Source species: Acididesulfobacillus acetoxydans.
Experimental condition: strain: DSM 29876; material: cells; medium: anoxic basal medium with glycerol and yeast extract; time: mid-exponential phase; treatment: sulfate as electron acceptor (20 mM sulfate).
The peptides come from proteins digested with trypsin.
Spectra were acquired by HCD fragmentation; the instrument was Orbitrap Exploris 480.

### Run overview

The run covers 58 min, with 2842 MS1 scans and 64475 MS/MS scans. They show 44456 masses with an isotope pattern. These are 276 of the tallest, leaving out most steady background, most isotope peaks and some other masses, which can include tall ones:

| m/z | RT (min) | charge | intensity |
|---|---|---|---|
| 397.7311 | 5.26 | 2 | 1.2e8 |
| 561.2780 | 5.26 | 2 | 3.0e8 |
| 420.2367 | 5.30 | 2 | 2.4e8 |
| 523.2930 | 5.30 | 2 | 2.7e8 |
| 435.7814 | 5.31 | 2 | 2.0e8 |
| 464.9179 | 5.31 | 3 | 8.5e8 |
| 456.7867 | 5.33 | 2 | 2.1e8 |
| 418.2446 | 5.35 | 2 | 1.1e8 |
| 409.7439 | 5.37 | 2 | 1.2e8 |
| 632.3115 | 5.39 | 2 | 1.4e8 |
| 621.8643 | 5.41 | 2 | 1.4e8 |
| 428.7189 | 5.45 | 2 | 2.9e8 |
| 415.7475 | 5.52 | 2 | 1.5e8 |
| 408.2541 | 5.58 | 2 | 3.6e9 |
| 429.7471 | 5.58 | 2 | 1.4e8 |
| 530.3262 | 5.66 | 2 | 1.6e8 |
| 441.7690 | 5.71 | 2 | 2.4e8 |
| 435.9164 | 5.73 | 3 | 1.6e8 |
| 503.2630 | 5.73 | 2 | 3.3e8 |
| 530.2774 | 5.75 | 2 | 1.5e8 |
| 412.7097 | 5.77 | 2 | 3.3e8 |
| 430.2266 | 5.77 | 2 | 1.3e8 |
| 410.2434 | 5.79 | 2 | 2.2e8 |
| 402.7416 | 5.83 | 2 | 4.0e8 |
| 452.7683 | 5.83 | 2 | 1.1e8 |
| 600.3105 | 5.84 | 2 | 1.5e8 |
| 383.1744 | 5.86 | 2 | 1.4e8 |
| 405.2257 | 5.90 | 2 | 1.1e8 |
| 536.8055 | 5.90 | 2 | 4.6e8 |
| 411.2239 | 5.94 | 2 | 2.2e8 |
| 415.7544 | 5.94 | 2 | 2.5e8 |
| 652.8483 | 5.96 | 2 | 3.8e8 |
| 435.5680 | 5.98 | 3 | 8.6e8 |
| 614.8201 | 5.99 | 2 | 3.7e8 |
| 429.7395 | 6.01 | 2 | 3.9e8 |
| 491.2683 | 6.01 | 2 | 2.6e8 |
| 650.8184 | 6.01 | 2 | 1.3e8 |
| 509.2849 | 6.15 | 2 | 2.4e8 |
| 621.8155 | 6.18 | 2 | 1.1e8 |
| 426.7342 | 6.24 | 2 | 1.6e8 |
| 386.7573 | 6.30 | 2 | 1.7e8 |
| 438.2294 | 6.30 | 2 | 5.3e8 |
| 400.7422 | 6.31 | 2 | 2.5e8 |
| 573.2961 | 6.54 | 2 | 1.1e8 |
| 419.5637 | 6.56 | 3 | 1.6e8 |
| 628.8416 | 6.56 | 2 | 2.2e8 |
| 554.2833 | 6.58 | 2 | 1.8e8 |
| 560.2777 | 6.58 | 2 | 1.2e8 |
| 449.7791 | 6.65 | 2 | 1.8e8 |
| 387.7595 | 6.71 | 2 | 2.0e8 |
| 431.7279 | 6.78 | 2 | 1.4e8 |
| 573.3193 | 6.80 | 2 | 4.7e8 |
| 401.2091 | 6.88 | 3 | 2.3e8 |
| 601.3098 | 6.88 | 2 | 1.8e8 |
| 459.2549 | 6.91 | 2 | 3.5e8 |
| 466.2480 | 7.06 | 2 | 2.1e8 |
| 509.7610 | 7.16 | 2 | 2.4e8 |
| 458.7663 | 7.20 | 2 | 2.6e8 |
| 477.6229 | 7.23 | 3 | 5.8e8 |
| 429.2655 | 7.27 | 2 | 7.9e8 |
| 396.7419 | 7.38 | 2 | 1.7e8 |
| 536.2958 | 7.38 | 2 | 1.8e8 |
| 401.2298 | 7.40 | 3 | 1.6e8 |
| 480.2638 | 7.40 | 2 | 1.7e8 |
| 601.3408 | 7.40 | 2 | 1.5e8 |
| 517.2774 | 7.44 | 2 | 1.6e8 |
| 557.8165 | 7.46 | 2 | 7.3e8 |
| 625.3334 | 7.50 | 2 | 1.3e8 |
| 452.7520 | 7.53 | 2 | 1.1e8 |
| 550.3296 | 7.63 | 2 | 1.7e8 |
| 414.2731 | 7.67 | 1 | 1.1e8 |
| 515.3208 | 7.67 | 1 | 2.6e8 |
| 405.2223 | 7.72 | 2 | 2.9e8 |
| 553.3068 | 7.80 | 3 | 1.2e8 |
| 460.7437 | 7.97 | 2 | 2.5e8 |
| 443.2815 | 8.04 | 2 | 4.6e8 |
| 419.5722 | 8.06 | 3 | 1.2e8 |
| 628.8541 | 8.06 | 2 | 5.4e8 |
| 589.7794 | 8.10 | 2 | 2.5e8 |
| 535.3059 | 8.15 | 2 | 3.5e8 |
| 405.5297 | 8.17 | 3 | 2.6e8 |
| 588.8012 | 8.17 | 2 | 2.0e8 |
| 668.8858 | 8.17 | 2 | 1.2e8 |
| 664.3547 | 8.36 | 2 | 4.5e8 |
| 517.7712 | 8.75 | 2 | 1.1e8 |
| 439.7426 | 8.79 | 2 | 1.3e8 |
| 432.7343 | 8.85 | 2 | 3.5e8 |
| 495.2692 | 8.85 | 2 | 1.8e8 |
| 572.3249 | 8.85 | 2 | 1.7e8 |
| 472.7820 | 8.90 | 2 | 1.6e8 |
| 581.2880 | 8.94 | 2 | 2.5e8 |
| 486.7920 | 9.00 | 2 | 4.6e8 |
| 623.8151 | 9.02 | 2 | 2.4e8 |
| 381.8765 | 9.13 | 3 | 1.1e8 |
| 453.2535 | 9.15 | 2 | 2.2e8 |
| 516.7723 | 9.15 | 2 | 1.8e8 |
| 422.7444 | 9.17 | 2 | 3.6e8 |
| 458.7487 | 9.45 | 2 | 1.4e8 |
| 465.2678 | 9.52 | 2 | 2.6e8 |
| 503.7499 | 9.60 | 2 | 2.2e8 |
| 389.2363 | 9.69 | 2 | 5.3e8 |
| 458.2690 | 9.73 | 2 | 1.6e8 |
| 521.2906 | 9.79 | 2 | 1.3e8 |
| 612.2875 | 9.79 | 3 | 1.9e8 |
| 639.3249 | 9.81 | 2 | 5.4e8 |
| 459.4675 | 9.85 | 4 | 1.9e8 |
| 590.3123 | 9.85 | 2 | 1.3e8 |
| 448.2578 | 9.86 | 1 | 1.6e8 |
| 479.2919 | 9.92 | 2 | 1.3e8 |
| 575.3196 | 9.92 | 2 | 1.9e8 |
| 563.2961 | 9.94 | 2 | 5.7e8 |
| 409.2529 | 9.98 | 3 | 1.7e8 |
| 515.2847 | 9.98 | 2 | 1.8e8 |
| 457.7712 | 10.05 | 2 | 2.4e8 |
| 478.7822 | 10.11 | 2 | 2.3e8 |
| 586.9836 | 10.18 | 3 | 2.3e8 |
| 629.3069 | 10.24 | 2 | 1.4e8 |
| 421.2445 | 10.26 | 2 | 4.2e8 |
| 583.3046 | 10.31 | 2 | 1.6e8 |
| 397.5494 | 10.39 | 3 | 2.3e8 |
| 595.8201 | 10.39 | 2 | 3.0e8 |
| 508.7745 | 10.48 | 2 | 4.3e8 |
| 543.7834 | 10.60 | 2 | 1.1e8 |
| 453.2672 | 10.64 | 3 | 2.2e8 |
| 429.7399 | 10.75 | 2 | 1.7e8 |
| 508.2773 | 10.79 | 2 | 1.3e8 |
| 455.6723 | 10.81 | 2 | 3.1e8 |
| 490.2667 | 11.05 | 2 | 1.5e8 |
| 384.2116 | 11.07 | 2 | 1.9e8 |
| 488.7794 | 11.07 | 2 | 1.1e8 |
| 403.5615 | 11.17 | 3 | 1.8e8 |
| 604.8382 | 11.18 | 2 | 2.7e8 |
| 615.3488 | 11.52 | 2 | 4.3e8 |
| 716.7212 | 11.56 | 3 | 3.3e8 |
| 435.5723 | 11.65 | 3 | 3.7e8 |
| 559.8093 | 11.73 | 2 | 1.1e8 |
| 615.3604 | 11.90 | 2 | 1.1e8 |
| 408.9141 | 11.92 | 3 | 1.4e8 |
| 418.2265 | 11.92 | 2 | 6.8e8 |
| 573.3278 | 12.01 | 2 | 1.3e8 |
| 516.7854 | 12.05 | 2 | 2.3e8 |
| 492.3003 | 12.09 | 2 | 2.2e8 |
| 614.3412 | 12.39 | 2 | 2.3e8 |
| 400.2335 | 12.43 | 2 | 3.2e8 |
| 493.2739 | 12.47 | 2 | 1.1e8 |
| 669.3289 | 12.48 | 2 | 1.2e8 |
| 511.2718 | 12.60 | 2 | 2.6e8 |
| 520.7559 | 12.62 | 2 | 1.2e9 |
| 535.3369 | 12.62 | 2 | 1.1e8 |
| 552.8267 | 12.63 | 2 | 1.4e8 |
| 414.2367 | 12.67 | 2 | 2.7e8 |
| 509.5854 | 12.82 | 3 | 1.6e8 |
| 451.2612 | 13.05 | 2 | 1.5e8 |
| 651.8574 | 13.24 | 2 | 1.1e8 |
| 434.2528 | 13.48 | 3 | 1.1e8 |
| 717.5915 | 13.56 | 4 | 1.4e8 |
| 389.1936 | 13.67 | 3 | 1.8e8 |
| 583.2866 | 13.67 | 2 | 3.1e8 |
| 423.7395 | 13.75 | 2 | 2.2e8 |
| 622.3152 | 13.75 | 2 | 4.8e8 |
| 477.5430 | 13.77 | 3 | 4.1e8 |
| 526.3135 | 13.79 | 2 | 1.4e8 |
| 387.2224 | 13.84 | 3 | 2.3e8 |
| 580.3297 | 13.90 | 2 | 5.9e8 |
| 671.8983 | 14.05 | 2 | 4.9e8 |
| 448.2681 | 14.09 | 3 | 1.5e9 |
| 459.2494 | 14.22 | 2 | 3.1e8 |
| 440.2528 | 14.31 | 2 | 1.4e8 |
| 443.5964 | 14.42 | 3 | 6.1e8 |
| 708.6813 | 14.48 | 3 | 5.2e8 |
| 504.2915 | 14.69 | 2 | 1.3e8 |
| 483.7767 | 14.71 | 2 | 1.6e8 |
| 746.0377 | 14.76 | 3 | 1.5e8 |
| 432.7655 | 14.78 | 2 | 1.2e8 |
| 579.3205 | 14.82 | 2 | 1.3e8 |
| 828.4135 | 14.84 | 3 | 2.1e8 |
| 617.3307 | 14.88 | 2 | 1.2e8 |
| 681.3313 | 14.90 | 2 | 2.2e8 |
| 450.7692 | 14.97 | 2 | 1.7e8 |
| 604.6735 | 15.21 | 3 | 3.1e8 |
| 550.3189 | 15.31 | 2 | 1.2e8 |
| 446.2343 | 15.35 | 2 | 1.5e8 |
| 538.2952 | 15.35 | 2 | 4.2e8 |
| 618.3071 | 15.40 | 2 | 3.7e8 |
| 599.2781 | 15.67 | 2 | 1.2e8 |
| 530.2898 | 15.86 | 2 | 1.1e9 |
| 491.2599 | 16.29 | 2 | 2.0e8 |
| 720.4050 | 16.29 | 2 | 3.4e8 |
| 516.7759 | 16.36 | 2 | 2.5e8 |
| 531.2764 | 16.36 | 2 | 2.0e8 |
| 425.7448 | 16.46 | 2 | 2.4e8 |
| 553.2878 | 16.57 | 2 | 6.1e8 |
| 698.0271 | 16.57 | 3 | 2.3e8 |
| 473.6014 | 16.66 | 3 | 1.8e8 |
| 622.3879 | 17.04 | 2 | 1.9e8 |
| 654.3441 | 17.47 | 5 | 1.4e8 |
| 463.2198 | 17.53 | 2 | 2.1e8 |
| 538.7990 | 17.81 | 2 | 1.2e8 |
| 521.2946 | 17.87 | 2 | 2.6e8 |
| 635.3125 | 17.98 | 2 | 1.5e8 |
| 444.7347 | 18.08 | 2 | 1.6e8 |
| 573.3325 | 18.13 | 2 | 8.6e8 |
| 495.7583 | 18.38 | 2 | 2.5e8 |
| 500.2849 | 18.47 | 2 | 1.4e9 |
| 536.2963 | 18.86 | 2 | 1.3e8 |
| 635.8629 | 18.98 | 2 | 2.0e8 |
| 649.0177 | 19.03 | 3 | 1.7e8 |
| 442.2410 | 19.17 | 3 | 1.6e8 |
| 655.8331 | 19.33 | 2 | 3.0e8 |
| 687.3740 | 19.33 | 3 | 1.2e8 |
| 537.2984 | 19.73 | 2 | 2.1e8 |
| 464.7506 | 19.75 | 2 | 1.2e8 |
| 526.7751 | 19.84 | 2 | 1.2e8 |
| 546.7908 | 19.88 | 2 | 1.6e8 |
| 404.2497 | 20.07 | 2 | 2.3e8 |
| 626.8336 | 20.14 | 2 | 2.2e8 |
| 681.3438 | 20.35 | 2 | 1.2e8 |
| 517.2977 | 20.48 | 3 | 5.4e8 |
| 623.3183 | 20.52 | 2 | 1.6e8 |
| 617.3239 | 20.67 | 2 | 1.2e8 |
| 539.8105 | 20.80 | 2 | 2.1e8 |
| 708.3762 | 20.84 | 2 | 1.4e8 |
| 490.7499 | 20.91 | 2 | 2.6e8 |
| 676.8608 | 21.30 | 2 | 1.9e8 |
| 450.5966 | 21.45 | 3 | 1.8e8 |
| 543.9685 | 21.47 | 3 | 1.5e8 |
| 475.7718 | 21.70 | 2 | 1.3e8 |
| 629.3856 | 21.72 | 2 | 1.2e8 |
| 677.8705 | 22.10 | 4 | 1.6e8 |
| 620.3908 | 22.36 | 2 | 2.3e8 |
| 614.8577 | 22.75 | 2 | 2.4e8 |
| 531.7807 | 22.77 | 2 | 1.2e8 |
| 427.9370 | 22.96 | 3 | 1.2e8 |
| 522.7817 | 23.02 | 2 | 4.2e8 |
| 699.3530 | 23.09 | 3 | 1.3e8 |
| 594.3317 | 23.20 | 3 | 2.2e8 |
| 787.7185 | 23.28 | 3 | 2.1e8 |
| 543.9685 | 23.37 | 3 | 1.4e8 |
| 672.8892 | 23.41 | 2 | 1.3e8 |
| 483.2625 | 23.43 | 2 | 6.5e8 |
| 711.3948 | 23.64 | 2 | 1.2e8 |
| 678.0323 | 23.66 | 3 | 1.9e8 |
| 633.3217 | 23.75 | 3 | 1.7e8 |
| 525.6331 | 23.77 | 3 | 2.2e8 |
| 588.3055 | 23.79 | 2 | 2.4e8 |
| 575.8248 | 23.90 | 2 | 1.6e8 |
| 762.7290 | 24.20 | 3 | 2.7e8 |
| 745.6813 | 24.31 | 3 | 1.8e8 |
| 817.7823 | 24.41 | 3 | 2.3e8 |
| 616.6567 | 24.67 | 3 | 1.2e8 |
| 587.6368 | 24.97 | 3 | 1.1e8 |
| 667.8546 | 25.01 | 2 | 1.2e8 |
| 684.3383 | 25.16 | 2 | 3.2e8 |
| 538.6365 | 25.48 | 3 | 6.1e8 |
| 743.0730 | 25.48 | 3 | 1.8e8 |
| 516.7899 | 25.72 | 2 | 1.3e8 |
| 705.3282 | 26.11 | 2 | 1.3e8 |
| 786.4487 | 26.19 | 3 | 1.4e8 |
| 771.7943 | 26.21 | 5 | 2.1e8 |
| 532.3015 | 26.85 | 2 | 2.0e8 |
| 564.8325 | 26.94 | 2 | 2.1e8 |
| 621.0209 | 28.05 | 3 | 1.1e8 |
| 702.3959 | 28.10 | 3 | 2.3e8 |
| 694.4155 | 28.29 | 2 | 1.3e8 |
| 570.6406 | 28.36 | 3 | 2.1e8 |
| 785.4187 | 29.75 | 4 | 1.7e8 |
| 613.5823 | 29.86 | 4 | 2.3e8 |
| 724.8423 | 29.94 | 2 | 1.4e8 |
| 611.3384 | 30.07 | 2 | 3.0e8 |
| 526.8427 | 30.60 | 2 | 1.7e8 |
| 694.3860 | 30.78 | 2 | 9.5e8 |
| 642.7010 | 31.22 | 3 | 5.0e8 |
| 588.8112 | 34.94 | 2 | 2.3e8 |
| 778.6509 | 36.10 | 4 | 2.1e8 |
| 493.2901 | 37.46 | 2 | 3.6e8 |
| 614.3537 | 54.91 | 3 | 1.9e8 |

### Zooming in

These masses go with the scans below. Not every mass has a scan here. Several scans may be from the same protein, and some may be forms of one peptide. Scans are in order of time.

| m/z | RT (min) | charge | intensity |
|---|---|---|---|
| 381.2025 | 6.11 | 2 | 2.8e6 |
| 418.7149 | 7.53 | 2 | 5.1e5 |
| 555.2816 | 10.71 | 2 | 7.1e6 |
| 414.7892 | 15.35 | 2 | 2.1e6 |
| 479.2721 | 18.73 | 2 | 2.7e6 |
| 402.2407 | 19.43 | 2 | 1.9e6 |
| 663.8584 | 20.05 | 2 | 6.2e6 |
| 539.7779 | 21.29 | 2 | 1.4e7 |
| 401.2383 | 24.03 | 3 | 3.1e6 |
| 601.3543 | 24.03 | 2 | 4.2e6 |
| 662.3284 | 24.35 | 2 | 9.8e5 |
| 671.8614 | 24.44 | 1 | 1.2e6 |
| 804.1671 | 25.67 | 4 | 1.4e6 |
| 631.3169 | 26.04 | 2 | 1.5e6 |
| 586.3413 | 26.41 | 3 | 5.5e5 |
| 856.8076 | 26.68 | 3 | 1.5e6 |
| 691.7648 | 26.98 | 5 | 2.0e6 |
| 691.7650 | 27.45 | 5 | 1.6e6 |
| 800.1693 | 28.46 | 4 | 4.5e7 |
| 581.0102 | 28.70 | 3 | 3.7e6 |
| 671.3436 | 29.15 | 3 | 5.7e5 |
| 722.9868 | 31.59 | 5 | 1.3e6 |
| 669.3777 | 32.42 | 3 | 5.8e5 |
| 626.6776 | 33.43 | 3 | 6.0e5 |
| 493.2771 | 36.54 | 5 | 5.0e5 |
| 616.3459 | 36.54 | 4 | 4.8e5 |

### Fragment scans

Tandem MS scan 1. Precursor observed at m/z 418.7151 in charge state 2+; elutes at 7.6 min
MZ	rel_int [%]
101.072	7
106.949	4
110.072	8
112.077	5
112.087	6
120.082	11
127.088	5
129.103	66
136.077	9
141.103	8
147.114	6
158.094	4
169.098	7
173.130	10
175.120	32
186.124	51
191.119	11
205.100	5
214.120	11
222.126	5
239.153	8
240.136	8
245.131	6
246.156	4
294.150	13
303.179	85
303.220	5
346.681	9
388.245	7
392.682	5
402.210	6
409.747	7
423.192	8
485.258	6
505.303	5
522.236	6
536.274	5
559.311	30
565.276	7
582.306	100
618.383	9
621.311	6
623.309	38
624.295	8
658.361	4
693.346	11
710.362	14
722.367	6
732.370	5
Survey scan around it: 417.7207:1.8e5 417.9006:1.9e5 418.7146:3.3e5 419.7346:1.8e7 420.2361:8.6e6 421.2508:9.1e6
What each peak is: 147.114 y1+ +K | 294.150 y2+ +M[+15.9949] | 423.192 y3+ +E | 536.274 y4+ +L | 623.309 y5+ +S | 722.367 y6+ +V | 214.120 b2+ +NV | 129.103 y1-H2O+ | 559.311 y5-CH4SO+ | 186.124 a2+
Rank 1: NVSLEM[+15.9949]K (99%)
Source protein: 4Fe-4S ferredoxin-type, iron-sulphur binding domain protein (DEACI_0458, A0A8S0W6G6)

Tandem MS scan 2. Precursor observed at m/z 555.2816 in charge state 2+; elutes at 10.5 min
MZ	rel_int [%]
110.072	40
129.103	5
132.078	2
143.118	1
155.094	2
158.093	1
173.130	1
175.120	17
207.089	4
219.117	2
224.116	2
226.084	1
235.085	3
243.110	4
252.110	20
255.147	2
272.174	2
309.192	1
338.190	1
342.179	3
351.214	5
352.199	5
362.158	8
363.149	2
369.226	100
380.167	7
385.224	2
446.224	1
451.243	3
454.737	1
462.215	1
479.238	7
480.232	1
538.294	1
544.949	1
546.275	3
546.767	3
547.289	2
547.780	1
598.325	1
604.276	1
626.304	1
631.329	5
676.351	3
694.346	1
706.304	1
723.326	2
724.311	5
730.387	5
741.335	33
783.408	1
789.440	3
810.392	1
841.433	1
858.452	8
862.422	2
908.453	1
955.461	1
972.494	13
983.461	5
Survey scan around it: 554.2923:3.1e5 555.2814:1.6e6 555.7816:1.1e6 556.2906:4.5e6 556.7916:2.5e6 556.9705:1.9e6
What each peak is: 175.120 y1+ +R | 272.174 y2+ +P | 369.226 y3+ +P | 631.329 y5+ +FD | 730.387 y6+ +V | 858.452 y7+ +Q | 972.494 y8+ +N | 252.110 b2+ +HN | 380.167 b3+ +Q | 479.238 b4+ +V | 626.304 b5+ +F | 741.335 b6+ +D | 158.093 y1-NH3+ | 255.147 y2-NH3+ | 351.214 y3-H2O+ | 352.199 y3-NH3+ | 955.461 y8-NH3+ | 235.085 b2-NH3+ | 362.158 b3-H2O+ | 462.215 b4-NH3+ | 723.326 b6-H2O+ | 724.311 b6-NH3+ | 224.116 a2+ | 451.243 a4+ | 546.275 precursor-H2O++ | 546.767 precursor-NH3++ | 243.110 internal NQ | 342.179 internal NQV | 110.072 immonium H
Rank 1: HNQVFDPPR (99%)
Source protein: 4Fe-4S ferredoxin-type, iron-sulphur binding domain protein (DEACI_0458, A0A8S0W6G6)

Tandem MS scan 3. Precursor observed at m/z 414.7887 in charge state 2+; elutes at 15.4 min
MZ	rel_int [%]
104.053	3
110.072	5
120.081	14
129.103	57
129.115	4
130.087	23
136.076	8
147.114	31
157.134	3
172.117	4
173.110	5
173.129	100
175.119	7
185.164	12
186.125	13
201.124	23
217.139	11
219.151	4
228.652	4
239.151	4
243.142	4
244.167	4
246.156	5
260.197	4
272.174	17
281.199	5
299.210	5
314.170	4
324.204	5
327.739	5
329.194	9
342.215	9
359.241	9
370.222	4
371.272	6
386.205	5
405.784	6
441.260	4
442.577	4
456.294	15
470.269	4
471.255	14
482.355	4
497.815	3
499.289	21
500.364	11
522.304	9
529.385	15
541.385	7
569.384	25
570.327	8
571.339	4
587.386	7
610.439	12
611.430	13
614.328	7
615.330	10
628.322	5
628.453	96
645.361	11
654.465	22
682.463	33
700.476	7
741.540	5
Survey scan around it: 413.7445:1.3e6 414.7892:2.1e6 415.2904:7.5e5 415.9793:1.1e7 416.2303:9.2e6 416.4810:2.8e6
What each peak is: 147.114 y1+ +K | 260.197 y2+ +L | 529.385 y4+ +RL | 628.453 y5+ +V | 741.540 y6+ +I | 371.272 y6++ | 201.124 b2+ +SI | 456.294 b4+ +VR | 228.652 b4++ | 569.384 b5+ +L | 682.463 b6+ +L | 129.103 y1-H2O+ | 130.087 y1-NH3+ | 611.430 y5-NH3+ | 173.129 a2+ | 541.385 a5+ | 654.465 a6+ | 405.784 precursor-H2O++ | 129.115 immonium R
Rank 1: SIVRLLK (90%)
Source protein: 4Fe-4S ferredoxin-type, iron-sulphur binding domain protein (DEACI_0458, A0A8S0W6G6)

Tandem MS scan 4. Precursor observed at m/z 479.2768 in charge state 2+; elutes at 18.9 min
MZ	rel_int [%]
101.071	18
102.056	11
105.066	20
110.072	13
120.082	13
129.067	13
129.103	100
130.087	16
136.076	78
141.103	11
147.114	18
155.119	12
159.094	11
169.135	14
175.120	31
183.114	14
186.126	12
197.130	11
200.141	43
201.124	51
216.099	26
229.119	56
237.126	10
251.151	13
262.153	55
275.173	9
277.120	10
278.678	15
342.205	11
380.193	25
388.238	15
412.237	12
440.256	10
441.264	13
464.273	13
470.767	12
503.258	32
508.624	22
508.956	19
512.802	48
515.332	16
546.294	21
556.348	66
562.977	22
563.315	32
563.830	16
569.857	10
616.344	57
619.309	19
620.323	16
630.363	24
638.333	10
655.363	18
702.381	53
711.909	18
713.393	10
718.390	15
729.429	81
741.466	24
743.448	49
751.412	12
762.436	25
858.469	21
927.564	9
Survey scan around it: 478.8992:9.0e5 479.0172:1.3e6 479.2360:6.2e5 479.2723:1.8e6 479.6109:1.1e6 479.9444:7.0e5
What each peak is: 175.120 y1+ +R | 388.238 y3+ +NV | 503.258 y4+ +D | 616.344 y5+ +I | 729.429 y6+ +I | 858.469 y7+ +E | 229.119 b2+ +VE | 342.205 b3+ +I | 201.124 a2+ | 470.767 precursor-NH3++ | 102.056 immonium E
Rank 1: VEIIDNVR (99%)
Source protein: 4Fe-4S ferredoxin-type, iron-sulphur binding domain protein (DEACI_0458, A0A8S0W6G6)

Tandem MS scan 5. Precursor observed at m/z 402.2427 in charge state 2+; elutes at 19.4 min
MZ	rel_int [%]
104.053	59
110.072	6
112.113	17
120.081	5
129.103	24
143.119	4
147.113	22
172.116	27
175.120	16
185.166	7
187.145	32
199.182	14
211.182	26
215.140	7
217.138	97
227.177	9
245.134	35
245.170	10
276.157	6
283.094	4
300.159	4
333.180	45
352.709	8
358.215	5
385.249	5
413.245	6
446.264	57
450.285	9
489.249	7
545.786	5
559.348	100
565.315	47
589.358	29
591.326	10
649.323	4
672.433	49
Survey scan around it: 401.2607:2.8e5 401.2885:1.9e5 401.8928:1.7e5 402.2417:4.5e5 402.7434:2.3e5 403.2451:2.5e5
What each peak is: 147.113 y1+ +K | 276.157 y2+ +E | 333.180 y3+ +G | 446.264 y4+ +I | 559.348 y5+ +I | 672.433 y6+ +L | 245.134 b2+ +ML | 358.215 b3+ +I | 129.103 y1-H2O+ | 217.138 a2+ | 199.182 internal LI-CO | 227.177 internal LI | 300.159 internal IGE | 413.245 internal IIGE | 104.053 immonium M
Rank 1: MLIIGEK (99%)
Source protein: Pterin binding enzyme (DEACI_1429, A0A8S0XB51)

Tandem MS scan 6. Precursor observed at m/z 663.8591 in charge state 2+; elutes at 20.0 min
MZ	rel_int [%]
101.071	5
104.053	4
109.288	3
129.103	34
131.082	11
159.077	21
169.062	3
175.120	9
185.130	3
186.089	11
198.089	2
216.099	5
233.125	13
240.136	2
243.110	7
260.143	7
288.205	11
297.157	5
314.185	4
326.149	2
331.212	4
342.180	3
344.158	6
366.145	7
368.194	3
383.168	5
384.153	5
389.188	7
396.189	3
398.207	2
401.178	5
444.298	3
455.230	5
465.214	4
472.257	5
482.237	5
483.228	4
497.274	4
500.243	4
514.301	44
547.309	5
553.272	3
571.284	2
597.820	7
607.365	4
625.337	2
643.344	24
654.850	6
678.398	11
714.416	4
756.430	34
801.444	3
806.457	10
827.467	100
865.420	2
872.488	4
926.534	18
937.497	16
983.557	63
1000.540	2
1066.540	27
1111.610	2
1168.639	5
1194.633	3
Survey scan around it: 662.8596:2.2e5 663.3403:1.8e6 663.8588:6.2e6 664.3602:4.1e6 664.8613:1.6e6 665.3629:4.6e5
What each peak is: 175.120 y1+ +R | 288.205 y2+ +L | 514.301 y4+ +PE | 643.344 y5+ +E | 756.430 y6+ +L | 827.467 y7+ +A | 926.534 y8+ +V | 983.557 y9+ +G | 1111.610 y10+ +Q | 1168.639 y11+ +G | 159.077 b2+ +SA | 216.099 b3+ +G | 344.158 b4+ +Q | 401.178 b5+ +G | 571.284 b7+ +VA | 497.274 y4-NH3+ | 625.337 y5-H2O+ | 547.309 y10-H2O++ | 198.089 b3-H2O+ | 326.149 b4-H2O+ | 383.168 b5-H2O+ | 384.153 b5-NH3+ | 482.237 b6-H2O+ | 553.272 b7-H2O+ | 131.082 a2+ | 654.850 precursor-H2O++ | 185.130 internal AL | 186.089 internal GQ | 243.110 internal GQG | 342.180 internal GQGV | 101.071 immonium Q
Rank 1: SAGQGVALEPELR (99%)
Source protein: 1-deoxy-D-xylulose-5-phosphate synthase (dxs, A0A8S0WGR8)
Probable second peptide in the scan: MKEMQAYIGVR [z=2] - 260.143 b2+ | 331.212 y3+ | 389.188 b3+ | 444.298 y4+ | 678.398 y6+ | 806.457 y7+ | 937.497 y8+ | 1066.540 y9+ | 1194.633 y10+

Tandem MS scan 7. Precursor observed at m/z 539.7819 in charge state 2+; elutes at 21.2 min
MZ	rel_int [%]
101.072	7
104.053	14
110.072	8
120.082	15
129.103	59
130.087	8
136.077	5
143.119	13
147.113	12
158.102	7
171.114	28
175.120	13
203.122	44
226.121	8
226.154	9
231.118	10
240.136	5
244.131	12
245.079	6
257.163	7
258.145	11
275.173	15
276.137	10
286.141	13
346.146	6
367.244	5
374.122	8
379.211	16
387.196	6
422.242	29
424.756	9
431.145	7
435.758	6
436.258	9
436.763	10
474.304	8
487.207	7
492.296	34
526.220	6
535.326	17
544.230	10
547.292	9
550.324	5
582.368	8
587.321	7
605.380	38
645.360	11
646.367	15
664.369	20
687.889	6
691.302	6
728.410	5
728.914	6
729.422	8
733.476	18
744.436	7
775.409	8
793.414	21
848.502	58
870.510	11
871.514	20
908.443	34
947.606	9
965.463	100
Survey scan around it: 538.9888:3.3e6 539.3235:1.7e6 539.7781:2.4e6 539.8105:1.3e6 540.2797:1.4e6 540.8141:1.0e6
What each peak is: 147.113 y1+ +K | 275.173 y2+ +Q | 422.242 y3+ +F | 535.326 y4+ +L | 664.369 y5+ +E | 793.414 y6+ +E | 908.443 y7+ +D | 965.463 y8+ +G | 171.114 b2+ +LG | 286.141 b3+ +D | 544.230 b5+ +EE | 129.103 y1-H2O+ | 130.087 y1-NH3+ | 257.163 y2-H2O+ | 775.409 y6-H2O+ | 526.220 b5-H2O+ | 143.119 a2+ | 258.145 a3+ | 374.122 internal DEE | 431.145 internal GDEE | 487.207 internal DEEL | 101.072 immonium Q | 120.082 immonium F
Rank 1: LGDEELFQK (90%)
Source protein: 4Fe-4S ferredoxin-type, iron-sulphur binding domain protein (DEACI_0458, A0A8S0W6G6)
Probable second peptide in the scan: MVDKIIGFR [z=2] - 175.120 y1+ | 231.118 b2+ | 346.146 b3+ | 379.211 y3+ | 492.296 y4+ | 587.321 b5+ | 605.380 y5+ | 733.476 y6+ | 848.502 y7+

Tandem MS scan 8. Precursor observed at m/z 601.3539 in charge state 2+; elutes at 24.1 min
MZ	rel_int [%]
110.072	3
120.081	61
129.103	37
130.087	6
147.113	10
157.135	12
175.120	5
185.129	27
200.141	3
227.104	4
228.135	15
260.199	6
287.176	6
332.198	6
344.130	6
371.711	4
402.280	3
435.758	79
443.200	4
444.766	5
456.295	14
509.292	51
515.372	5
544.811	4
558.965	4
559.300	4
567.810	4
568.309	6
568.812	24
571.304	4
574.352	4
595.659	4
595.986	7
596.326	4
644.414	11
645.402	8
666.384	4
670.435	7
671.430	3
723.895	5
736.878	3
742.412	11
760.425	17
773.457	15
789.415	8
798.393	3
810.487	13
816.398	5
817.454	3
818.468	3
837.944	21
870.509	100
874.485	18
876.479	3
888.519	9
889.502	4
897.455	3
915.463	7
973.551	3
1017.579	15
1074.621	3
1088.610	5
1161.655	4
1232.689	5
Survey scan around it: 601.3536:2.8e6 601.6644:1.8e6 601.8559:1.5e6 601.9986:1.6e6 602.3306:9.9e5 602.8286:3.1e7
What each peak is: 147.113 y1+ +K | 402.280 y3+ +VR | 515.372 y4+ +L | 644.414 y5+ +E | 773.457 y6+ +E | 870.509 y7+ +P | 435.758 y7++ | 1017.579 y8+ +F | 509.292 y8++ | 1088.610 y9+ +A | 544.811 y9++ | 185.129 b2+ +LA | 332.198 b3+ +F | 129.103 y1-H2O+ | 130.087 y1-NH3+ | 157.135 a2+ | 227.104 internal PE | 120.081 immonium F
Rank 1: LAFPEELVRK (99%)
Source protein: 4Fe-4S ferredoxin-type, iron-sulphur binding domain protein (DEACI_0458, A0A8S0W6G6)
Probable second peptide in the scan: KPMDVASSVKDATAAALK [z=3] - 260.199 y2+ | 760.425 y8+ | 816.398 b8+ | 888.519 y9+ | 915.463 b9+ | 1074.621 y11+ | 1161.655 y12+ | 1232.689 y13+

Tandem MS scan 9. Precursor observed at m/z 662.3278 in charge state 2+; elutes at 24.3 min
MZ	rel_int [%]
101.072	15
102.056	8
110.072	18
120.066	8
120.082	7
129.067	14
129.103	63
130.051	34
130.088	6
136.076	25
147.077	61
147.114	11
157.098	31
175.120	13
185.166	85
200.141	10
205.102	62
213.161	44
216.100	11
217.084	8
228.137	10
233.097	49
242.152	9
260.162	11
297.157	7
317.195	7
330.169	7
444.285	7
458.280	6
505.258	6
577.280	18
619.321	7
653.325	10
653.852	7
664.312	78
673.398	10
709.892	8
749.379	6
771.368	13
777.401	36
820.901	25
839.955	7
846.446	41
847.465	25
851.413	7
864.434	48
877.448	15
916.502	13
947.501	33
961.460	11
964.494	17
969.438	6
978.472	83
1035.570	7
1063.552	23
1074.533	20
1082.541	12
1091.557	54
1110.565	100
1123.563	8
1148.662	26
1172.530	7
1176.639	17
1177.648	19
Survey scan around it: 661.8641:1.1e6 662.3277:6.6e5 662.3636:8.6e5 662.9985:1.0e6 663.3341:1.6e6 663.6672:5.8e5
What each peak is: 175.120 y1+ +R | 317.195 y3+ +AA | 577.280 y5+ +ME | 664.312 y6+ +S | 777.401 y7+ +I | 864.434 y8+ +S | 978.472 y9+ +N | 1091.557 y10+ +L | 233.097 b2+ +TM | 1074.533 y10-NH3+ | 205.102 a2+ | 653.325 precursor-H2O++ | 102.056 immonium E
Rank 1: TMLNSISMEAAR (99%)
Source protein: Pterin binding enzyme (DEACI_1429, A0A8S0XB51)

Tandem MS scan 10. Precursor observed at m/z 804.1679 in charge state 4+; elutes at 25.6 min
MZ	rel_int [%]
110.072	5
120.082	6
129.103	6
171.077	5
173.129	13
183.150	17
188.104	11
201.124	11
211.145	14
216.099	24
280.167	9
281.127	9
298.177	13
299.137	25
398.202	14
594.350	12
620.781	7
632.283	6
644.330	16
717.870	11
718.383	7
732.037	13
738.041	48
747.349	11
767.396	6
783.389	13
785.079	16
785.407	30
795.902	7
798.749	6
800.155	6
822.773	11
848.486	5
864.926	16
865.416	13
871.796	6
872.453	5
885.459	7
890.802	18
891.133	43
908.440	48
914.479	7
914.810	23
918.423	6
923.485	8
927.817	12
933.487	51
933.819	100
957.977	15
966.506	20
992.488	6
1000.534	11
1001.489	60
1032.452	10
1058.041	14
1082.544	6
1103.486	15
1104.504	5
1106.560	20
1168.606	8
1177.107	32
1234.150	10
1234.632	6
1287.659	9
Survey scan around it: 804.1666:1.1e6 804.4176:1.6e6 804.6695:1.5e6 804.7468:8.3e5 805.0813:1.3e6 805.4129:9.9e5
What each peak is: 747.349 y6+ | 918.423 y8+ +GN | 1032.452 y9+ +N | 1103.486 y10+ +A | 620.781 y11++ +H | 822.773 y23+++ | 871.796 y24+++ +F | 890.802 y25+++ +G | 914.479 y26+++ +A | 933.487 y27+++ +G | 966.506 y28+++ +V | 216.099 b2+ +NT | 718.383 b14++ | 1177.107 b24++ | 785.079 b24+++ | 1234.150 b25++ +N | 632.283 y5-H2O+ | 299.137 b3-H2O+ | 398.202 b4-H2O+ | 1168.606 b24-NH3++ | 188.104 a2+ | 110.072 immonium H | 120.082 immonium F | 785.407 b24+++ iso1 | 891.133 y25+++ iso1 | 933.819 y27+++ iso1
Rank 1: NTTVGAGFLPAHLRPIAGSLHANGNPW[+15.9949]SGER (35%)
Source protein: 4Fe-4S ferredoxin-type, iron-sulphur binding domain protein (DEACI_0458, A0A8S0W6G6), if the peptide is right

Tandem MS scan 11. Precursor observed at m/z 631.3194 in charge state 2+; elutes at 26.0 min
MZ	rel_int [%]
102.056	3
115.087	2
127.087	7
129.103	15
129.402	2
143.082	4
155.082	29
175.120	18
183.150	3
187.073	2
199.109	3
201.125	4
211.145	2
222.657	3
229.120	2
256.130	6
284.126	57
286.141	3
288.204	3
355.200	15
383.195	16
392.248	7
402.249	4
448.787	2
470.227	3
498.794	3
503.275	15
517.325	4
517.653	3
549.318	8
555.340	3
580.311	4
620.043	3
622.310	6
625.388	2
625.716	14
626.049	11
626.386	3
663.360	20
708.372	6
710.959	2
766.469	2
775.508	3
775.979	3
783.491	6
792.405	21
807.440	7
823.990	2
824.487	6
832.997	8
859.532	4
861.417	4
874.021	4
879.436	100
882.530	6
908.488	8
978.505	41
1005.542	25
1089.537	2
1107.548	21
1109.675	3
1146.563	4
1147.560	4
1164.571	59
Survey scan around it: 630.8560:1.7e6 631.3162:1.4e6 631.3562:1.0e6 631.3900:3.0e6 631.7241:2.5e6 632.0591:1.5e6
What each peak is: 175.120 y1+ +R | 288.204 y2+ +I | 402.249 y3+ +N | 549.318 y4+ +F | 663.360 y5+ +N | 792.405 y6+ +E | 879.436 y7+ +S | 978.505 y8+ +V | 1107.548 y9+ +E | 1164.571 y10+ +G | 155.082 b2+ +PG | 284.126 b3+ +E | 383.195 b4+ +V | 470.227 b5+ +S | 1089.537 y9-H2O+ | 1146.563 y10-H2O+ | 127.087 a2+ | 256.130 a3+ | 355.200 a4+ | 622.310 precursor-H2O++ | 187.073 internal GE | 201.125 internal EV-CO | 229.120 internal EV | 286.141 internal GEV | 102.056 immonium E | 1147.560 y10-H2O+ iso1
Rank 1: PGEVSENFNIR (99%)
Source protein: 4Fe-4S ferredoxin-type, iron-sulphur binding domain protein (DEACI_0458, A0A8S0W6G6)

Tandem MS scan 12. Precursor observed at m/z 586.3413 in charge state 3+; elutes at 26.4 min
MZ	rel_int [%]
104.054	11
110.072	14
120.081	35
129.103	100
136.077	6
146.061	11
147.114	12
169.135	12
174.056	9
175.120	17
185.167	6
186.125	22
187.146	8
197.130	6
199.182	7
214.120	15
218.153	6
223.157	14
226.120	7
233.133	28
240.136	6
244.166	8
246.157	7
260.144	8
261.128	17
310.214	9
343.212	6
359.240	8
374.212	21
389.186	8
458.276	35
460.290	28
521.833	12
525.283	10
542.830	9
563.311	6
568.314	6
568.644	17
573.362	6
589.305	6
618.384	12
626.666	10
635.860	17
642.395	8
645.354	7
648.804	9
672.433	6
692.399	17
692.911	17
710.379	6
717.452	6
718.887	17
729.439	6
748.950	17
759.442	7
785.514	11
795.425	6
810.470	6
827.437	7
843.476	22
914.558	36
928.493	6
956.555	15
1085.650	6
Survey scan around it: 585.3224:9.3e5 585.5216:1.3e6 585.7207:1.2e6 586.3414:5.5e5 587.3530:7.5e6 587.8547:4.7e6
What each peak is: 175.120 y1+ +R | 458.276 y4+ +PSV | 642.395 y6+ +AI | 729.439 y7+ +S | 843.476 y8+ +N | 956.555 y9+ +L | 542.830 y10++ +K | 635.860 y12++ +GE | 692.399 y13++ +I | 748.950 y14++ +I | 261.128 b2+ +M[+15.9949]L | 374.212 b3+ +I | 343.212 y3-H2O+ | 197.130 b2-CH4SO+ | 310.214 b3-CH4SO+ | 233.133 a2+ | 104.054 immonium M
Rank 1: M[+15.9949]LIIGEKLNSAIPSVR (99%)
Source protein: Pterin binding enzyme (DEACI_1429, A0A8S0XB51)

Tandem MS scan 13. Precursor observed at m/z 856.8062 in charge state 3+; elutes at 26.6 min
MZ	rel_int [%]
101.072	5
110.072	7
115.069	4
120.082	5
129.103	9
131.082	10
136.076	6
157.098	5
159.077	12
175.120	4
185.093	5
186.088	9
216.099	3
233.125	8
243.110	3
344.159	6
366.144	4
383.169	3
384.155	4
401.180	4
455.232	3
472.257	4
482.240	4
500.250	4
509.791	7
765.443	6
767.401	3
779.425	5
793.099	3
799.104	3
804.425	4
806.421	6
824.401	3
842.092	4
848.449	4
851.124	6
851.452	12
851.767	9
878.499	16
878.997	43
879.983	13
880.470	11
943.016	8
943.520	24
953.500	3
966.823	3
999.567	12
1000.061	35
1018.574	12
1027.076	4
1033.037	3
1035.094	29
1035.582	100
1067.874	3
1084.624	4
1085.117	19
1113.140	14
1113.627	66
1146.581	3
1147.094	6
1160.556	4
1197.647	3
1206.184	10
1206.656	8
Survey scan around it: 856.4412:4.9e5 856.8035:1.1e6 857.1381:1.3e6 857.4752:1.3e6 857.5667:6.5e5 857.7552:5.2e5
Compared with scan 6, this peptide measures about 1241.69 Da heavier. Recurring here: that scan's b2+, b3+, b4+, b5+ and y1+.
What each peak is: 175.120 y1+ +R | 1018.574 y9+ | 509.791 y9++ | 765.443 y13++ | 878.499 y15++ +PE | 943.016 y16++ +E | 999.567 y17++ +L | 1035.094 y18++ +A | 1084.624 y19++ +V | 1113.140 y20++ +G | 159.077 b2+ +SA | 216.099 b3+ +G | 344.159 b4+ +Q | 401.180 b5+ +G | 500.250 b6+ +V | 1197.647 b23++ | 383.169 b5-H2O+ | 384.155 b5-NH3+ | 482.240 b6-H2O+ | 767.401 b15-NH3++ | 131.082 a2+ | 472.257 a6+ | 851.124 precursor-NH3+++ | 243.110 internal GQG | 101.072 immonium Q | 136.076 immonium Y | 851.452 precursor-NH3+++ iso1
Rank 1: SAGQGVALEPELREIPYGKGEVLR (90%)
Source protein: 1-deoxy-D-xylulose-5-phosphate synthase (dxs, A0A8S0WGR8)

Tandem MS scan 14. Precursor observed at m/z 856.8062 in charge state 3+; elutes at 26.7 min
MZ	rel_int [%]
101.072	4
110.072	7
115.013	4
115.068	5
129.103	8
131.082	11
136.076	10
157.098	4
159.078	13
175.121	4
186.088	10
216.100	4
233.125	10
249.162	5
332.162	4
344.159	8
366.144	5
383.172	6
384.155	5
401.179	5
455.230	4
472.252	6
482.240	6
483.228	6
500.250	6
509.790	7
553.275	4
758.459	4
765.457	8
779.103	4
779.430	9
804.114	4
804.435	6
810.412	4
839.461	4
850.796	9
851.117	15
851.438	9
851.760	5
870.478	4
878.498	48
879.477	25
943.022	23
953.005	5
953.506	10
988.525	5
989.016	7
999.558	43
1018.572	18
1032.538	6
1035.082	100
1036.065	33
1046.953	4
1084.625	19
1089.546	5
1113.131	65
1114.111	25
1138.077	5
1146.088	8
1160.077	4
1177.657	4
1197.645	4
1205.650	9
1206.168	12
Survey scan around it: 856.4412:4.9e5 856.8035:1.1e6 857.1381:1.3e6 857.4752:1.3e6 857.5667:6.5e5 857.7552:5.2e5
Same precursor as scan 13 and at about the same time. Recurring here: scan 13's y9++, y13++, y15++, y16++, y17++, y18++, y19++ and y20++.
What each peak is: 175.121 y1+ +R | 758.459 y7+ | 1018.572 y9+ +PY | 509.790 y9++ | 765.457 y13++ | 878.498 y15++ +PE | 943.022 y16++ +E | 999.558 y17++ +L | 1035.082 y18++ +A | 1084.625 y19++ +V | 1113.131 y20++ +G | 804.114 y22+++ +GQ | 159.078 b2+ +SA | 216.100 b3+ +G | 344.159 b4+ +Q | 401.179 b5+ +G | 500.250 b6+ +V | 1197.645 b23++ | 383.172 b5-H2O+ | 384.155 b5-NH3+ | 482.240 b6-H2O+ | 483.228 b6-NH3+ | 553.275 b7-H2O+ | 131.082 a2+ | 472.252 a6+ | 850.796 precursor-H2O+++ | 129.103 internal GV-CO | 157.098 internal GV | 186.088 internal GQ | 101.072 immonium Q | 136.076 immonium Y
Rank 1: SAGQGVALEPELREIPYGKGEVLR (99%)
Source protein: 1-deoxy-D-xylulose-5-phosphate synthase (dxs, A0A8S0WGR8)

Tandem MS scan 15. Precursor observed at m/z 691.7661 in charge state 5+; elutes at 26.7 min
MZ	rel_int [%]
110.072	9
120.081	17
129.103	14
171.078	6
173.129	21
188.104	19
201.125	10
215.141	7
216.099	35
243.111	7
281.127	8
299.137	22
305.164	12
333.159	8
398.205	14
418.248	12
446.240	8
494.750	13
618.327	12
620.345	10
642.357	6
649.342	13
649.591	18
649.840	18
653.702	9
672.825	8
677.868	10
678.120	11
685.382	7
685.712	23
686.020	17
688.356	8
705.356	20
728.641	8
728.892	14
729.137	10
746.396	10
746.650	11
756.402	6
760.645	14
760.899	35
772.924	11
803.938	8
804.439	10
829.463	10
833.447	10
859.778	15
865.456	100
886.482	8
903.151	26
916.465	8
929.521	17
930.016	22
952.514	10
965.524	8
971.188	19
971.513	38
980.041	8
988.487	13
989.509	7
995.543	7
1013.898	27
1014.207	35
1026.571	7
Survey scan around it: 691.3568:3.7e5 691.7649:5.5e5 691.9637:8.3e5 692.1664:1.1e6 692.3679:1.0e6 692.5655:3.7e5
What each peak is: 618.327 y5+ | 705.356 y6+ +S | 988.487 y8+ +PW | 494.750 y8++ | 672.825 y12++ | 865.456 y24+++ | 903.151 y25+++ +L | 971.188 y27+++ +GF | 216.099 b2+ +NT | 129.103 y1-H2O+ | 299.137 b3-H2O+ | 398.205 b4-H2O+ | 188.104 a2+ | 688.356 precursor-NH3^5 | 243.111 internal ANG | 333.159 internal GAGF | 110.072 immonium H | 120.081 immonium F | 971.513 y27+++ iso1
Rank 1: NTTVGAGFLPAHLRPIAGSLHANGNPWSGEREK (90%)
Source protein: 4Fe-4S ferredoxin-type, iron-sulphur binding domain protein (DEACI_0458, A0A8S0W6G6)

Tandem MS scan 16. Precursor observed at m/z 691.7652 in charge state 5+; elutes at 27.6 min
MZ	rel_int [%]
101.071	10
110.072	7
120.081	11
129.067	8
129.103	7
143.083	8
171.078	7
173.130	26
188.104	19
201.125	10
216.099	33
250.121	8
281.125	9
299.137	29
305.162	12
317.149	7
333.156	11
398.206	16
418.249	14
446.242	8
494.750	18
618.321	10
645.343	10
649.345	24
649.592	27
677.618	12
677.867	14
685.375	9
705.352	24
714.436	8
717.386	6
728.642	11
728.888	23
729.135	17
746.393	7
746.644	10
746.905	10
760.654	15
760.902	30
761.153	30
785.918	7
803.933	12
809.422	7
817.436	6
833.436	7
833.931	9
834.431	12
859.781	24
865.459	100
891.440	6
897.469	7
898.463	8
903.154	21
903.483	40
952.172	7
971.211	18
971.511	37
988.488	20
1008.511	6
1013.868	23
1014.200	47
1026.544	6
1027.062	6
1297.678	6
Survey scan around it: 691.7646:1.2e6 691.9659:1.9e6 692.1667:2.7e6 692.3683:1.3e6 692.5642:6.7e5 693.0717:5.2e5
Same precursor as scan 15. Recurring here: scan 15's b2+, y5+, y6+, y8+, y8++, y24+++ and y25+++.
What each peak is: 618.321 y5+ | 705.352 y6+ +S | 891.440 y7+ +W | 988.488 y8+ +P | 494.750 y8++ | 809.422 y22+++ | 1297.678 y24++ +PA | 865.459 y24+++ | 903.154 y25+++ +L | 952.172 y26+++ +F | 1013.868 y29+++ +GAG | 216.099 b2+ +NT | 317.149 b3+ +T | 1008.511 b30+++ | 129.103 y1-H2O+ | 299.137 b3-H2O+ | 398.206 b4-H2O+ | 188.104 a2+ | 333.156 internal GAGF | 110.072 immonium H | 120.081 immonium F | 903.483 y25+++ iso1 | 1014.200 y29+++ iso1
Rank 1: NTTVGAGFLPAHLRPIAGSLHANGNPWSGEREK (90%)
Source protein: 4Fe-4S ferredoxin-type, iron-sulphur binding domain protein (DEACI_0458, A0A8S0W6G6)

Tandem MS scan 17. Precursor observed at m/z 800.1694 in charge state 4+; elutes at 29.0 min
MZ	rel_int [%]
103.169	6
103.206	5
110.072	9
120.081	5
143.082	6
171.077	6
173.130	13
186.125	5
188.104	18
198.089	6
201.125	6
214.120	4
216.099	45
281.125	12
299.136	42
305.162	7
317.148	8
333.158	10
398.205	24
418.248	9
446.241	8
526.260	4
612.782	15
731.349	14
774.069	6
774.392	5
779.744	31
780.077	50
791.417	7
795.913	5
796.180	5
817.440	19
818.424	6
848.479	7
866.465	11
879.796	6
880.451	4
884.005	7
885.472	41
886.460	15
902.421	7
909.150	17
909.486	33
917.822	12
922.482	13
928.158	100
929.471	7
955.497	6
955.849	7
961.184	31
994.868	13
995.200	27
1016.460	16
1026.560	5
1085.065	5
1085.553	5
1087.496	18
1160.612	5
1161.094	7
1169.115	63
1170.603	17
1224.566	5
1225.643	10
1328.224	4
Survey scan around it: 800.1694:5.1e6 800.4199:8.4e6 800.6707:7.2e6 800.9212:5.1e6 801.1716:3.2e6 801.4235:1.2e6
Relative to scan 16, this peptide measures about 257.14 Da lighter. The peaks in common include that scan's b2+ and b3+. Moved by the same mass, divided by the ion's charge: scan 16's y8+ to 731.349 (y6+ here), y24++ to 1169.115 (y22++ here), y24+++ to 779.744 (y22+++ here), y25+++ to 817.440 (y23+++ here), y26+++ to 866.465 (y24+++ here).
What each peak is: 731.349 y6+ | 902.421 y8+ +GN | 1016.460 y9+ +N | 1087.496 y10+ +A | 1224.566 y11+ +H | 612.782 y11++ | 1085.065 y20++ | 1169.115 y22++ +PA | 779.744 y22+++ | 1225.643 y23++ +L | 817.440 y23+++ | 866.465 y24+++ +F | 885.472 y25+++ +G | 909.150 y26+++ +A | 928.158 y27+++ +G | 961.184 y28+++ +V | 994.868 y29+++ +T | 216.099 b2+ +NT | 317.148 b3+ +T | 1160.612 y22-NH3++ | 198.089 b2-H2O+ | 299.136 b3-H2O+ | 398.205 b4-H2O+ | 526.260 b6-H2O+ | 188.104 a2+ | 795.913 precursor-NH3++++ | 173.130 internal TV-CO | 201.125 internal TV | 333.158 internal GAGF | 110.072 immonium H | 120.081 immonium F | 780.077 y22+++ iso1 | 909.486 y26+++ iso1 | 995.200 y29+++ iso1
Rank 1: NTTVGAGFLPAHLRPIAGSLHANGNPWSGER (90%)
Source protein: 4Fe-4S ferredoxin-type, iron-sulphur binding domain protein (DEACI_0458, A0A8S0W6G6)

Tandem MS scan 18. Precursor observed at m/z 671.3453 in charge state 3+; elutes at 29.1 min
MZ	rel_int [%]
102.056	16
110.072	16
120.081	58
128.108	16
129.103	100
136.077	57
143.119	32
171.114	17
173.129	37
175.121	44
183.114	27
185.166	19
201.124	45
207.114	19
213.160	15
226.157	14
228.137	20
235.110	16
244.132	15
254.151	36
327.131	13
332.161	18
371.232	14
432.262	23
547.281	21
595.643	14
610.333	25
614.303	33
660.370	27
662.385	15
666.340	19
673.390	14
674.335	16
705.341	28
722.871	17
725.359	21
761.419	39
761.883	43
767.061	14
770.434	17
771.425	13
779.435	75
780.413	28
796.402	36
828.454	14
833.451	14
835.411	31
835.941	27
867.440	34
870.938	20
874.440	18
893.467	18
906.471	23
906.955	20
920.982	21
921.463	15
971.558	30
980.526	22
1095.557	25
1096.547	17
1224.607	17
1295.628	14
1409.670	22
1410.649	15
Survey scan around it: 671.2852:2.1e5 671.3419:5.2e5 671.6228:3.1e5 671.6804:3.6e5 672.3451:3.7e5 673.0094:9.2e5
What each peak is: 175.121 y1+ +R | 610.333 y5+ | 725.359 y6+ +D | 796.402 y7+ +A | 867.440 y8+ +A | 980.526 y9+ +L | 1095.557 y10+ +D | 1224.607 y11+ +E | 1295.628 y12+ +A | 1409.670 y13+ +N | 705.341 y13++ | 761.883 y14++ +L | 835.411 y15++ +F | 870.938 y16++ +A | 906.471 y17++ +A | 201.124 b2+ +VT | 183.114 b2-H2O+ | 254.151 b3-H2O+ | 770.434 b8-H2O+ | 173.129 a2+ | 228.137 internal LN | 244.132 internal TAA | 102.056 immonium E | 120.081 immonium F | 136.077 immonium Y
Rank 1: VTAAFLNAEDLAADYGSKR (99%)
Source protein: Citrate lyase beta subunit-like (DEACI_2622, A0A8S0WZH4)

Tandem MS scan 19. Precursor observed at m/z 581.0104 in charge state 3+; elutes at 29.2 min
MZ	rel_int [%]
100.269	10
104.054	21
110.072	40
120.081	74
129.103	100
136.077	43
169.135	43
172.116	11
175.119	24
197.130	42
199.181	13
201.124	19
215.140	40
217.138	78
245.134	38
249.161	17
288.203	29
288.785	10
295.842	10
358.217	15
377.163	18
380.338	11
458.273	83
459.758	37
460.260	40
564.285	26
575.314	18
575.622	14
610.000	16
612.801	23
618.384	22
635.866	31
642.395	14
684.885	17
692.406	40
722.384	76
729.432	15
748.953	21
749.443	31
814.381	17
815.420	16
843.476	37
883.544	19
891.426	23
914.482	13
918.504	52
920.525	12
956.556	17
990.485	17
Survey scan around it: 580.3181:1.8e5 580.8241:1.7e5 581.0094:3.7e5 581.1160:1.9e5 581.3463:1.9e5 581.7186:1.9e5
Relative to scan 12, this peptide measures about 15.99 Da lighter. The peaks in common include that scan's y4+, y6+, y7+, y8+, y9+, y12++, y13++ and y14++. Moved by the same mass: scan 12's b2+ to 245.134, b3+ to 358.217.
What each peak is: 175.119 y1+ +R | 458.273 y4+ +PSV | 642.395 y6+ +AI | 729.432 y7+ +S | 843.476 y8+ +N | 956.556 y9+ +L | 635.866 y12++ +GEK | 692.406 y13++ +I | 748.953 y14++ +I | 245.134 b2+ +ML | 358.217 b3+ +I | 217.138 a2+ | 104.054 immonium M
Rank 1: MLIIGEKLNSAIPSVR (99%)
Source protein: Pterin binding enzyme (DEACI_1429, A0A8S0XB51)

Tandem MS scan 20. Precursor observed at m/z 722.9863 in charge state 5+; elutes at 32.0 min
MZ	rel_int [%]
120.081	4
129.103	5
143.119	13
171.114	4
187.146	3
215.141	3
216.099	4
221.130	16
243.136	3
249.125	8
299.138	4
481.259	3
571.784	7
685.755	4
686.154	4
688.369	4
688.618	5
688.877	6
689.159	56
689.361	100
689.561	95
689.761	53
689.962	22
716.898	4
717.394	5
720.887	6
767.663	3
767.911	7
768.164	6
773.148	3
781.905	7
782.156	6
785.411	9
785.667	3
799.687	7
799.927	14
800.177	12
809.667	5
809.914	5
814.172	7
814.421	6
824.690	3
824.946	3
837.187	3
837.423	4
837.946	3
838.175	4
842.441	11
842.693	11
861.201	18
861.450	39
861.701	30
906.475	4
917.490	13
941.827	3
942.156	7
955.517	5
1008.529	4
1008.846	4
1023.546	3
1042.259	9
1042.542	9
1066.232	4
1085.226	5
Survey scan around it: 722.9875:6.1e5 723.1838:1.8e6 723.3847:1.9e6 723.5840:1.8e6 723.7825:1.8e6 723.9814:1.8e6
What each peak is: 717.394 y5+ | 216.099 b2+ +NT | 861.450 b9+ | 917.490 b27+++ | 1008.529 b30+++ +SGE | 299.138 b3-H2O+ | 120.081 immonium F
Rank 1: NTTVGAGFLPAHLRPIAGSLHANGNPWSGEREKR (60%)
Source protein: 4Fe-4S ferredoxin-type, iron-sulphur binding domain protein (DEACI_0458, A0A8S0W6G6), if the peptide is right

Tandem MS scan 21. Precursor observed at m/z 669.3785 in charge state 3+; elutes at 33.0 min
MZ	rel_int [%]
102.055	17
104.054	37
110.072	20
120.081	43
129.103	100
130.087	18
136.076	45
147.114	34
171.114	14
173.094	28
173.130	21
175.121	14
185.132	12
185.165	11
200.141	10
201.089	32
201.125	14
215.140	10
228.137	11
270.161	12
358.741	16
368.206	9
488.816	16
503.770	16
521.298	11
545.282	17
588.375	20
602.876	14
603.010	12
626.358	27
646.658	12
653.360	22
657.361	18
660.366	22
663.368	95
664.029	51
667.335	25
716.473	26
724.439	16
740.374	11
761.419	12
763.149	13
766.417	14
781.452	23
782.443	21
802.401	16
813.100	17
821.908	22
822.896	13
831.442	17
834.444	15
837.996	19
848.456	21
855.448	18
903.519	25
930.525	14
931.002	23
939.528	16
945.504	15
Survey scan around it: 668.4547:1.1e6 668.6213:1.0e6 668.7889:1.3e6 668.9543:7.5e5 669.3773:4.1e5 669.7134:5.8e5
What each peak is: 147.114 y1+ +K | 588.375 y5+ | 716.473 y6+ +K | 358.741 y6++ | 488.816 y8++ +FI | 602.876 y10++ +VE | 724.439 y12++ +KD | 781.452 y13++ +N | 837.996 y14++ +L | 903.519 y15++ +M | 626.358 y16+++ +A | 201.089 b2+ +EA | 129.103 y1-H2O+ | 130.087 y1-NH3+ | 930.525 y16-NH3++ | 102.055 a1+ | 173.094 a2+ | 663.368 precursor-H2O+++ | 104.054 immonium M | 120.081 immonium F
Rank 1: EAMLNKDVEFIKELAKK (99%)
Source protein: Pterin binding enzyme (DEACI_1429, A0A8S0XB51)

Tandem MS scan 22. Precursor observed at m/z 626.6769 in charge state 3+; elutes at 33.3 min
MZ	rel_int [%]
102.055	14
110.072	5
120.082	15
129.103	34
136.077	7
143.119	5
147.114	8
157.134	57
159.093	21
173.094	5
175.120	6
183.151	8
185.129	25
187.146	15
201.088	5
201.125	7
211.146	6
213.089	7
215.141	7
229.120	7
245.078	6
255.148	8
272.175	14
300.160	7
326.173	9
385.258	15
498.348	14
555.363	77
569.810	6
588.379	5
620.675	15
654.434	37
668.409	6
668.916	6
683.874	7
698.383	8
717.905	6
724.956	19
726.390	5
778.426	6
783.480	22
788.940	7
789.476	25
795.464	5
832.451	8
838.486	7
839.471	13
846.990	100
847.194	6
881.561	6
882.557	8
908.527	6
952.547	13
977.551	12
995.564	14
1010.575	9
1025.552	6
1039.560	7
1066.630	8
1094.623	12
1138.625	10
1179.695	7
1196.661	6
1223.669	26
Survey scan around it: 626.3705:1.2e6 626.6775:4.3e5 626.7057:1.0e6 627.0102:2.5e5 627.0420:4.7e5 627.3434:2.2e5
Relative to scan 21, this peptide measures about 128.10 Da lighter. The peaks in common include that scan's b2+ and y1+. Moved by the same mass, divided by the ion's charge: that scan's y6+ to 588.379 (y5+ here), y15++ to 839.471 (y14++ here).
What each peak is: 147.114 y1+ +K | 588.379 y5+ | 839.471 y14++ | 201.088 b2+ +EA | 129.103 y1-H2O+ | 201.125 y2-NH3+ | 102.055 a1+ | 173.094 a2+ | 620.675 precursor-H2O+++ | 120.082 immonium F
Rank 1: EAMLNKDVEFIKELAK (90%)
Source protein: Pterin binding enzyme (DEACI_1429, A0A8S0XB51)
Probable second peptide in the scan: ALDEIRPISVEVGLLPR [z=3] - 175.120 y1+ | 185.129 b2+ | 272.175 y2+ | 300.160 b3+ | 385.258 y3+ | 555.363 y5+ | 654.434 y6+ | 698.383 b6+ | 783.480 y7+ | 908.527 b8+ | 995.564 b9+ | 1094.623 b10+ | 1223.669 b11+

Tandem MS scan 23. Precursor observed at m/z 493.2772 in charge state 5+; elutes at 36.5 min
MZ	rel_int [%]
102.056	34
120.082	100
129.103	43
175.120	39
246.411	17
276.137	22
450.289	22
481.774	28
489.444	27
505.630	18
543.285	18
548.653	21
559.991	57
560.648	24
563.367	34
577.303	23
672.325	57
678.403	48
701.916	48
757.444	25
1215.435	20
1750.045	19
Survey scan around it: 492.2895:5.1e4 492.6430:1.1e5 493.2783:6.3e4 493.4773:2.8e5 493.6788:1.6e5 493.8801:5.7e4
What each peak is: 175.120 y1+ +R | 450.289 y3+ +FK | 563.367 y4+ +L | 678.403 y5+ +D | 481.774 y8++ +GNI | 701.916 y12++ | 559.991 y14+++ +FQ | 543.285 b5+ | 672.325 b6+ +E | 757.444 y13-NH3++ | 276.137 internal FQ | 102.056 immonium E | 120.082 immonium F
Rank 1: KLGDEELFQKLAQGNIDLFKR (90%)
Source protein: 4Fe-4S ferredoxin-type, iron-sulphur binding domain protein (DEACI_0458, A0A8S0W6G6)

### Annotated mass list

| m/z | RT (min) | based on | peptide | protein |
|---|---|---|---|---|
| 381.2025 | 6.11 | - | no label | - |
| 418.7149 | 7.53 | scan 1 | NVSLEM[+15.9949]K | 4Fe-4S ferredoxin-type, iron-sulphur binding domain protein (A0A8S0W6G6) |
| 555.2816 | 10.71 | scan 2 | HNQVFDPPR | 4Fe-4S ferredoxin-type, iron-sulphur binding domain protein (A0A8S0W6G6) |
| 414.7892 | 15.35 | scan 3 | SIVRLLK | 4Fe-4S ferredoxin-type, iron-sulphur binding domain protein (A0A8S0W6G6) |
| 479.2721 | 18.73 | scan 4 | VEIIDNVR | 4Fe-4S ferredoxin-type, iron-sulphur binding domain protein (A0A8S0W6G6) |
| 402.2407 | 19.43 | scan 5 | MLIIGEK | Pterin binding enzyme (A0A8S0XB51) |
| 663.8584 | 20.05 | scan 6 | SAGQGVALEPELR | dxs |
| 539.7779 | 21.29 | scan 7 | LGDEELFQK | 4Fe-4S ferredoxin-type, iron-sulphur binding domain protein (A0A8S0W6G6) |
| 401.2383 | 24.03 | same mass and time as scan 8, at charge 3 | LAFPEELVRK | 4Fe-4S ferredoxin-type, iron-sulphur binding domain protein (A0A8S0W6G6) |
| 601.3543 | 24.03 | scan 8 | LAFPEELVRK | 4Fe-4S ferredoxin-type, iron-sulphur binding domain protein (A0A8S0W6G6) |
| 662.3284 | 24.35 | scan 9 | TMLNSISMEAAR | Pterin binding enzyme (A0A8S0XB51) |
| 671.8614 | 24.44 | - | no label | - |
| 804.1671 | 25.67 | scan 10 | NTTVGAGFLPAHLRPIAGSLHANGNPW[+15.9949]SGER (only a guess) | 4Fe-4S ferredoxin-type, iron-sulphur binding domain protein (A0A8S0W6G6), if the peptide is right |
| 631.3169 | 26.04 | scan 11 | PGEVSENFNIR | 4Fe-4S ferredoxin-type, iron-sulphur binding domain protein (A0A8S0W6G6) |
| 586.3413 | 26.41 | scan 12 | M[+15.9949]LIIGEKLNSAIPSVR | Pterin binding enzyme (A0A8S0XB51) |
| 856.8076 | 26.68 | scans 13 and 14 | SAGQGVALEPELREIPYGKGEVLR | dxs |
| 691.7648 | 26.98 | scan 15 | NTTVGAGFLPAHLRPIAGSLHANGNPWSGEREK | 4Fe-4S ferredoxin-type, iron-sulphur binding domain protein (A0A8S0W6G6) |
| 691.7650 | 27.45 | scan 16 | NTTVGAGFLPAHLRPIAGSLHANGNPWSGEREK | 4Fe-4S ferredoxin-type, iron-sulphur binding domain protein (A0A8S0W6G6) |
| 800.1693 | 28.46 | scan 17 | NTTVGAGFLPAHLRPIAGSLHANGNPWSGER | 4Fe-4S ferredoxin-type, iron-sulphur binding domain protein (A0A8S0W6G6) |
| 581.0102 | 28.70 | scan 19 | MLIIGEKLNSAIPSVR | Pterin binding enzyme (A0A8S0XB51) |
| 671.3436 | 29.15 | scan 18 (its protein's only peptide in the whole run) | VTAAFLNAEDLAADYGSKR | Citrate lyase beta subunit-like (A0A8S0WZH4) (rests on one peptide) |
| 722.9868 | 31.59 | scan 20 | NTTVGAGFLPAHLRPIAGSLHANGNPWSGEREKR (uncertain) | 4Fe-4S ferredoxin-type, iron-sulphur binding domain protein (A0A8S0W6G6), if the peptide is right |
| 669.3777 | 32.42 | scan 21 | EAMLNKDVEFIKELAKK | Pterin binding enzyme (A0A8S0XB51) |
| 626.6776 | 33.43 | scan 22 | EAMLNKDVEFIKELAK | Pterin binding enzyme (A0A8S0XB51) |
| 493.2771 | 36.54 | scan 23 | KLGDEELFQKLAQGNIDLFKR | 4Fe-4S ferredoxin-type, iron-sulphur binding domain protein (A0A8S0W6G6) |
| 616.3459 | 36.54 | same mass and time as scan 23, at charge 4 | KLGDEELFQKLAQGNIDLFKR | 4Fe-4S ferredoxin-type, iron-sulphur binding domain protein (A0A8S0W6G6) |

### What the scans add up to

- Scans 1, 2, 3, 4, 7, 8, 11, 15, 16, 17 and 23: 10 peptides of 4Fe-4S ferredoxin-type, iron-sulphur binding domain protein (DEACI_0458, A0A8S0W6G6). These scans cover residues 6-12, 42-52, 88-95, 99-131, 170-176, 198-218, 264-273 and 285-293 of its 390 residues. Scans 10 and 20 may belong here too.
- Scans 5, 9, 12, 19, 21 and 22: 5 peptides of Pterin binding enzyme (DEACI_1429, A0A8S0XB51). These scans cover residues 1-33 and 92-103 of its 263 residues.
- Scans 6, 13 and 14: 2 peptides of 1-deoxy-D-xylulose-5-phosphate synthase (dxs, A0A8S0WGR8). These scans cover residues 474-497 of its 639 residues.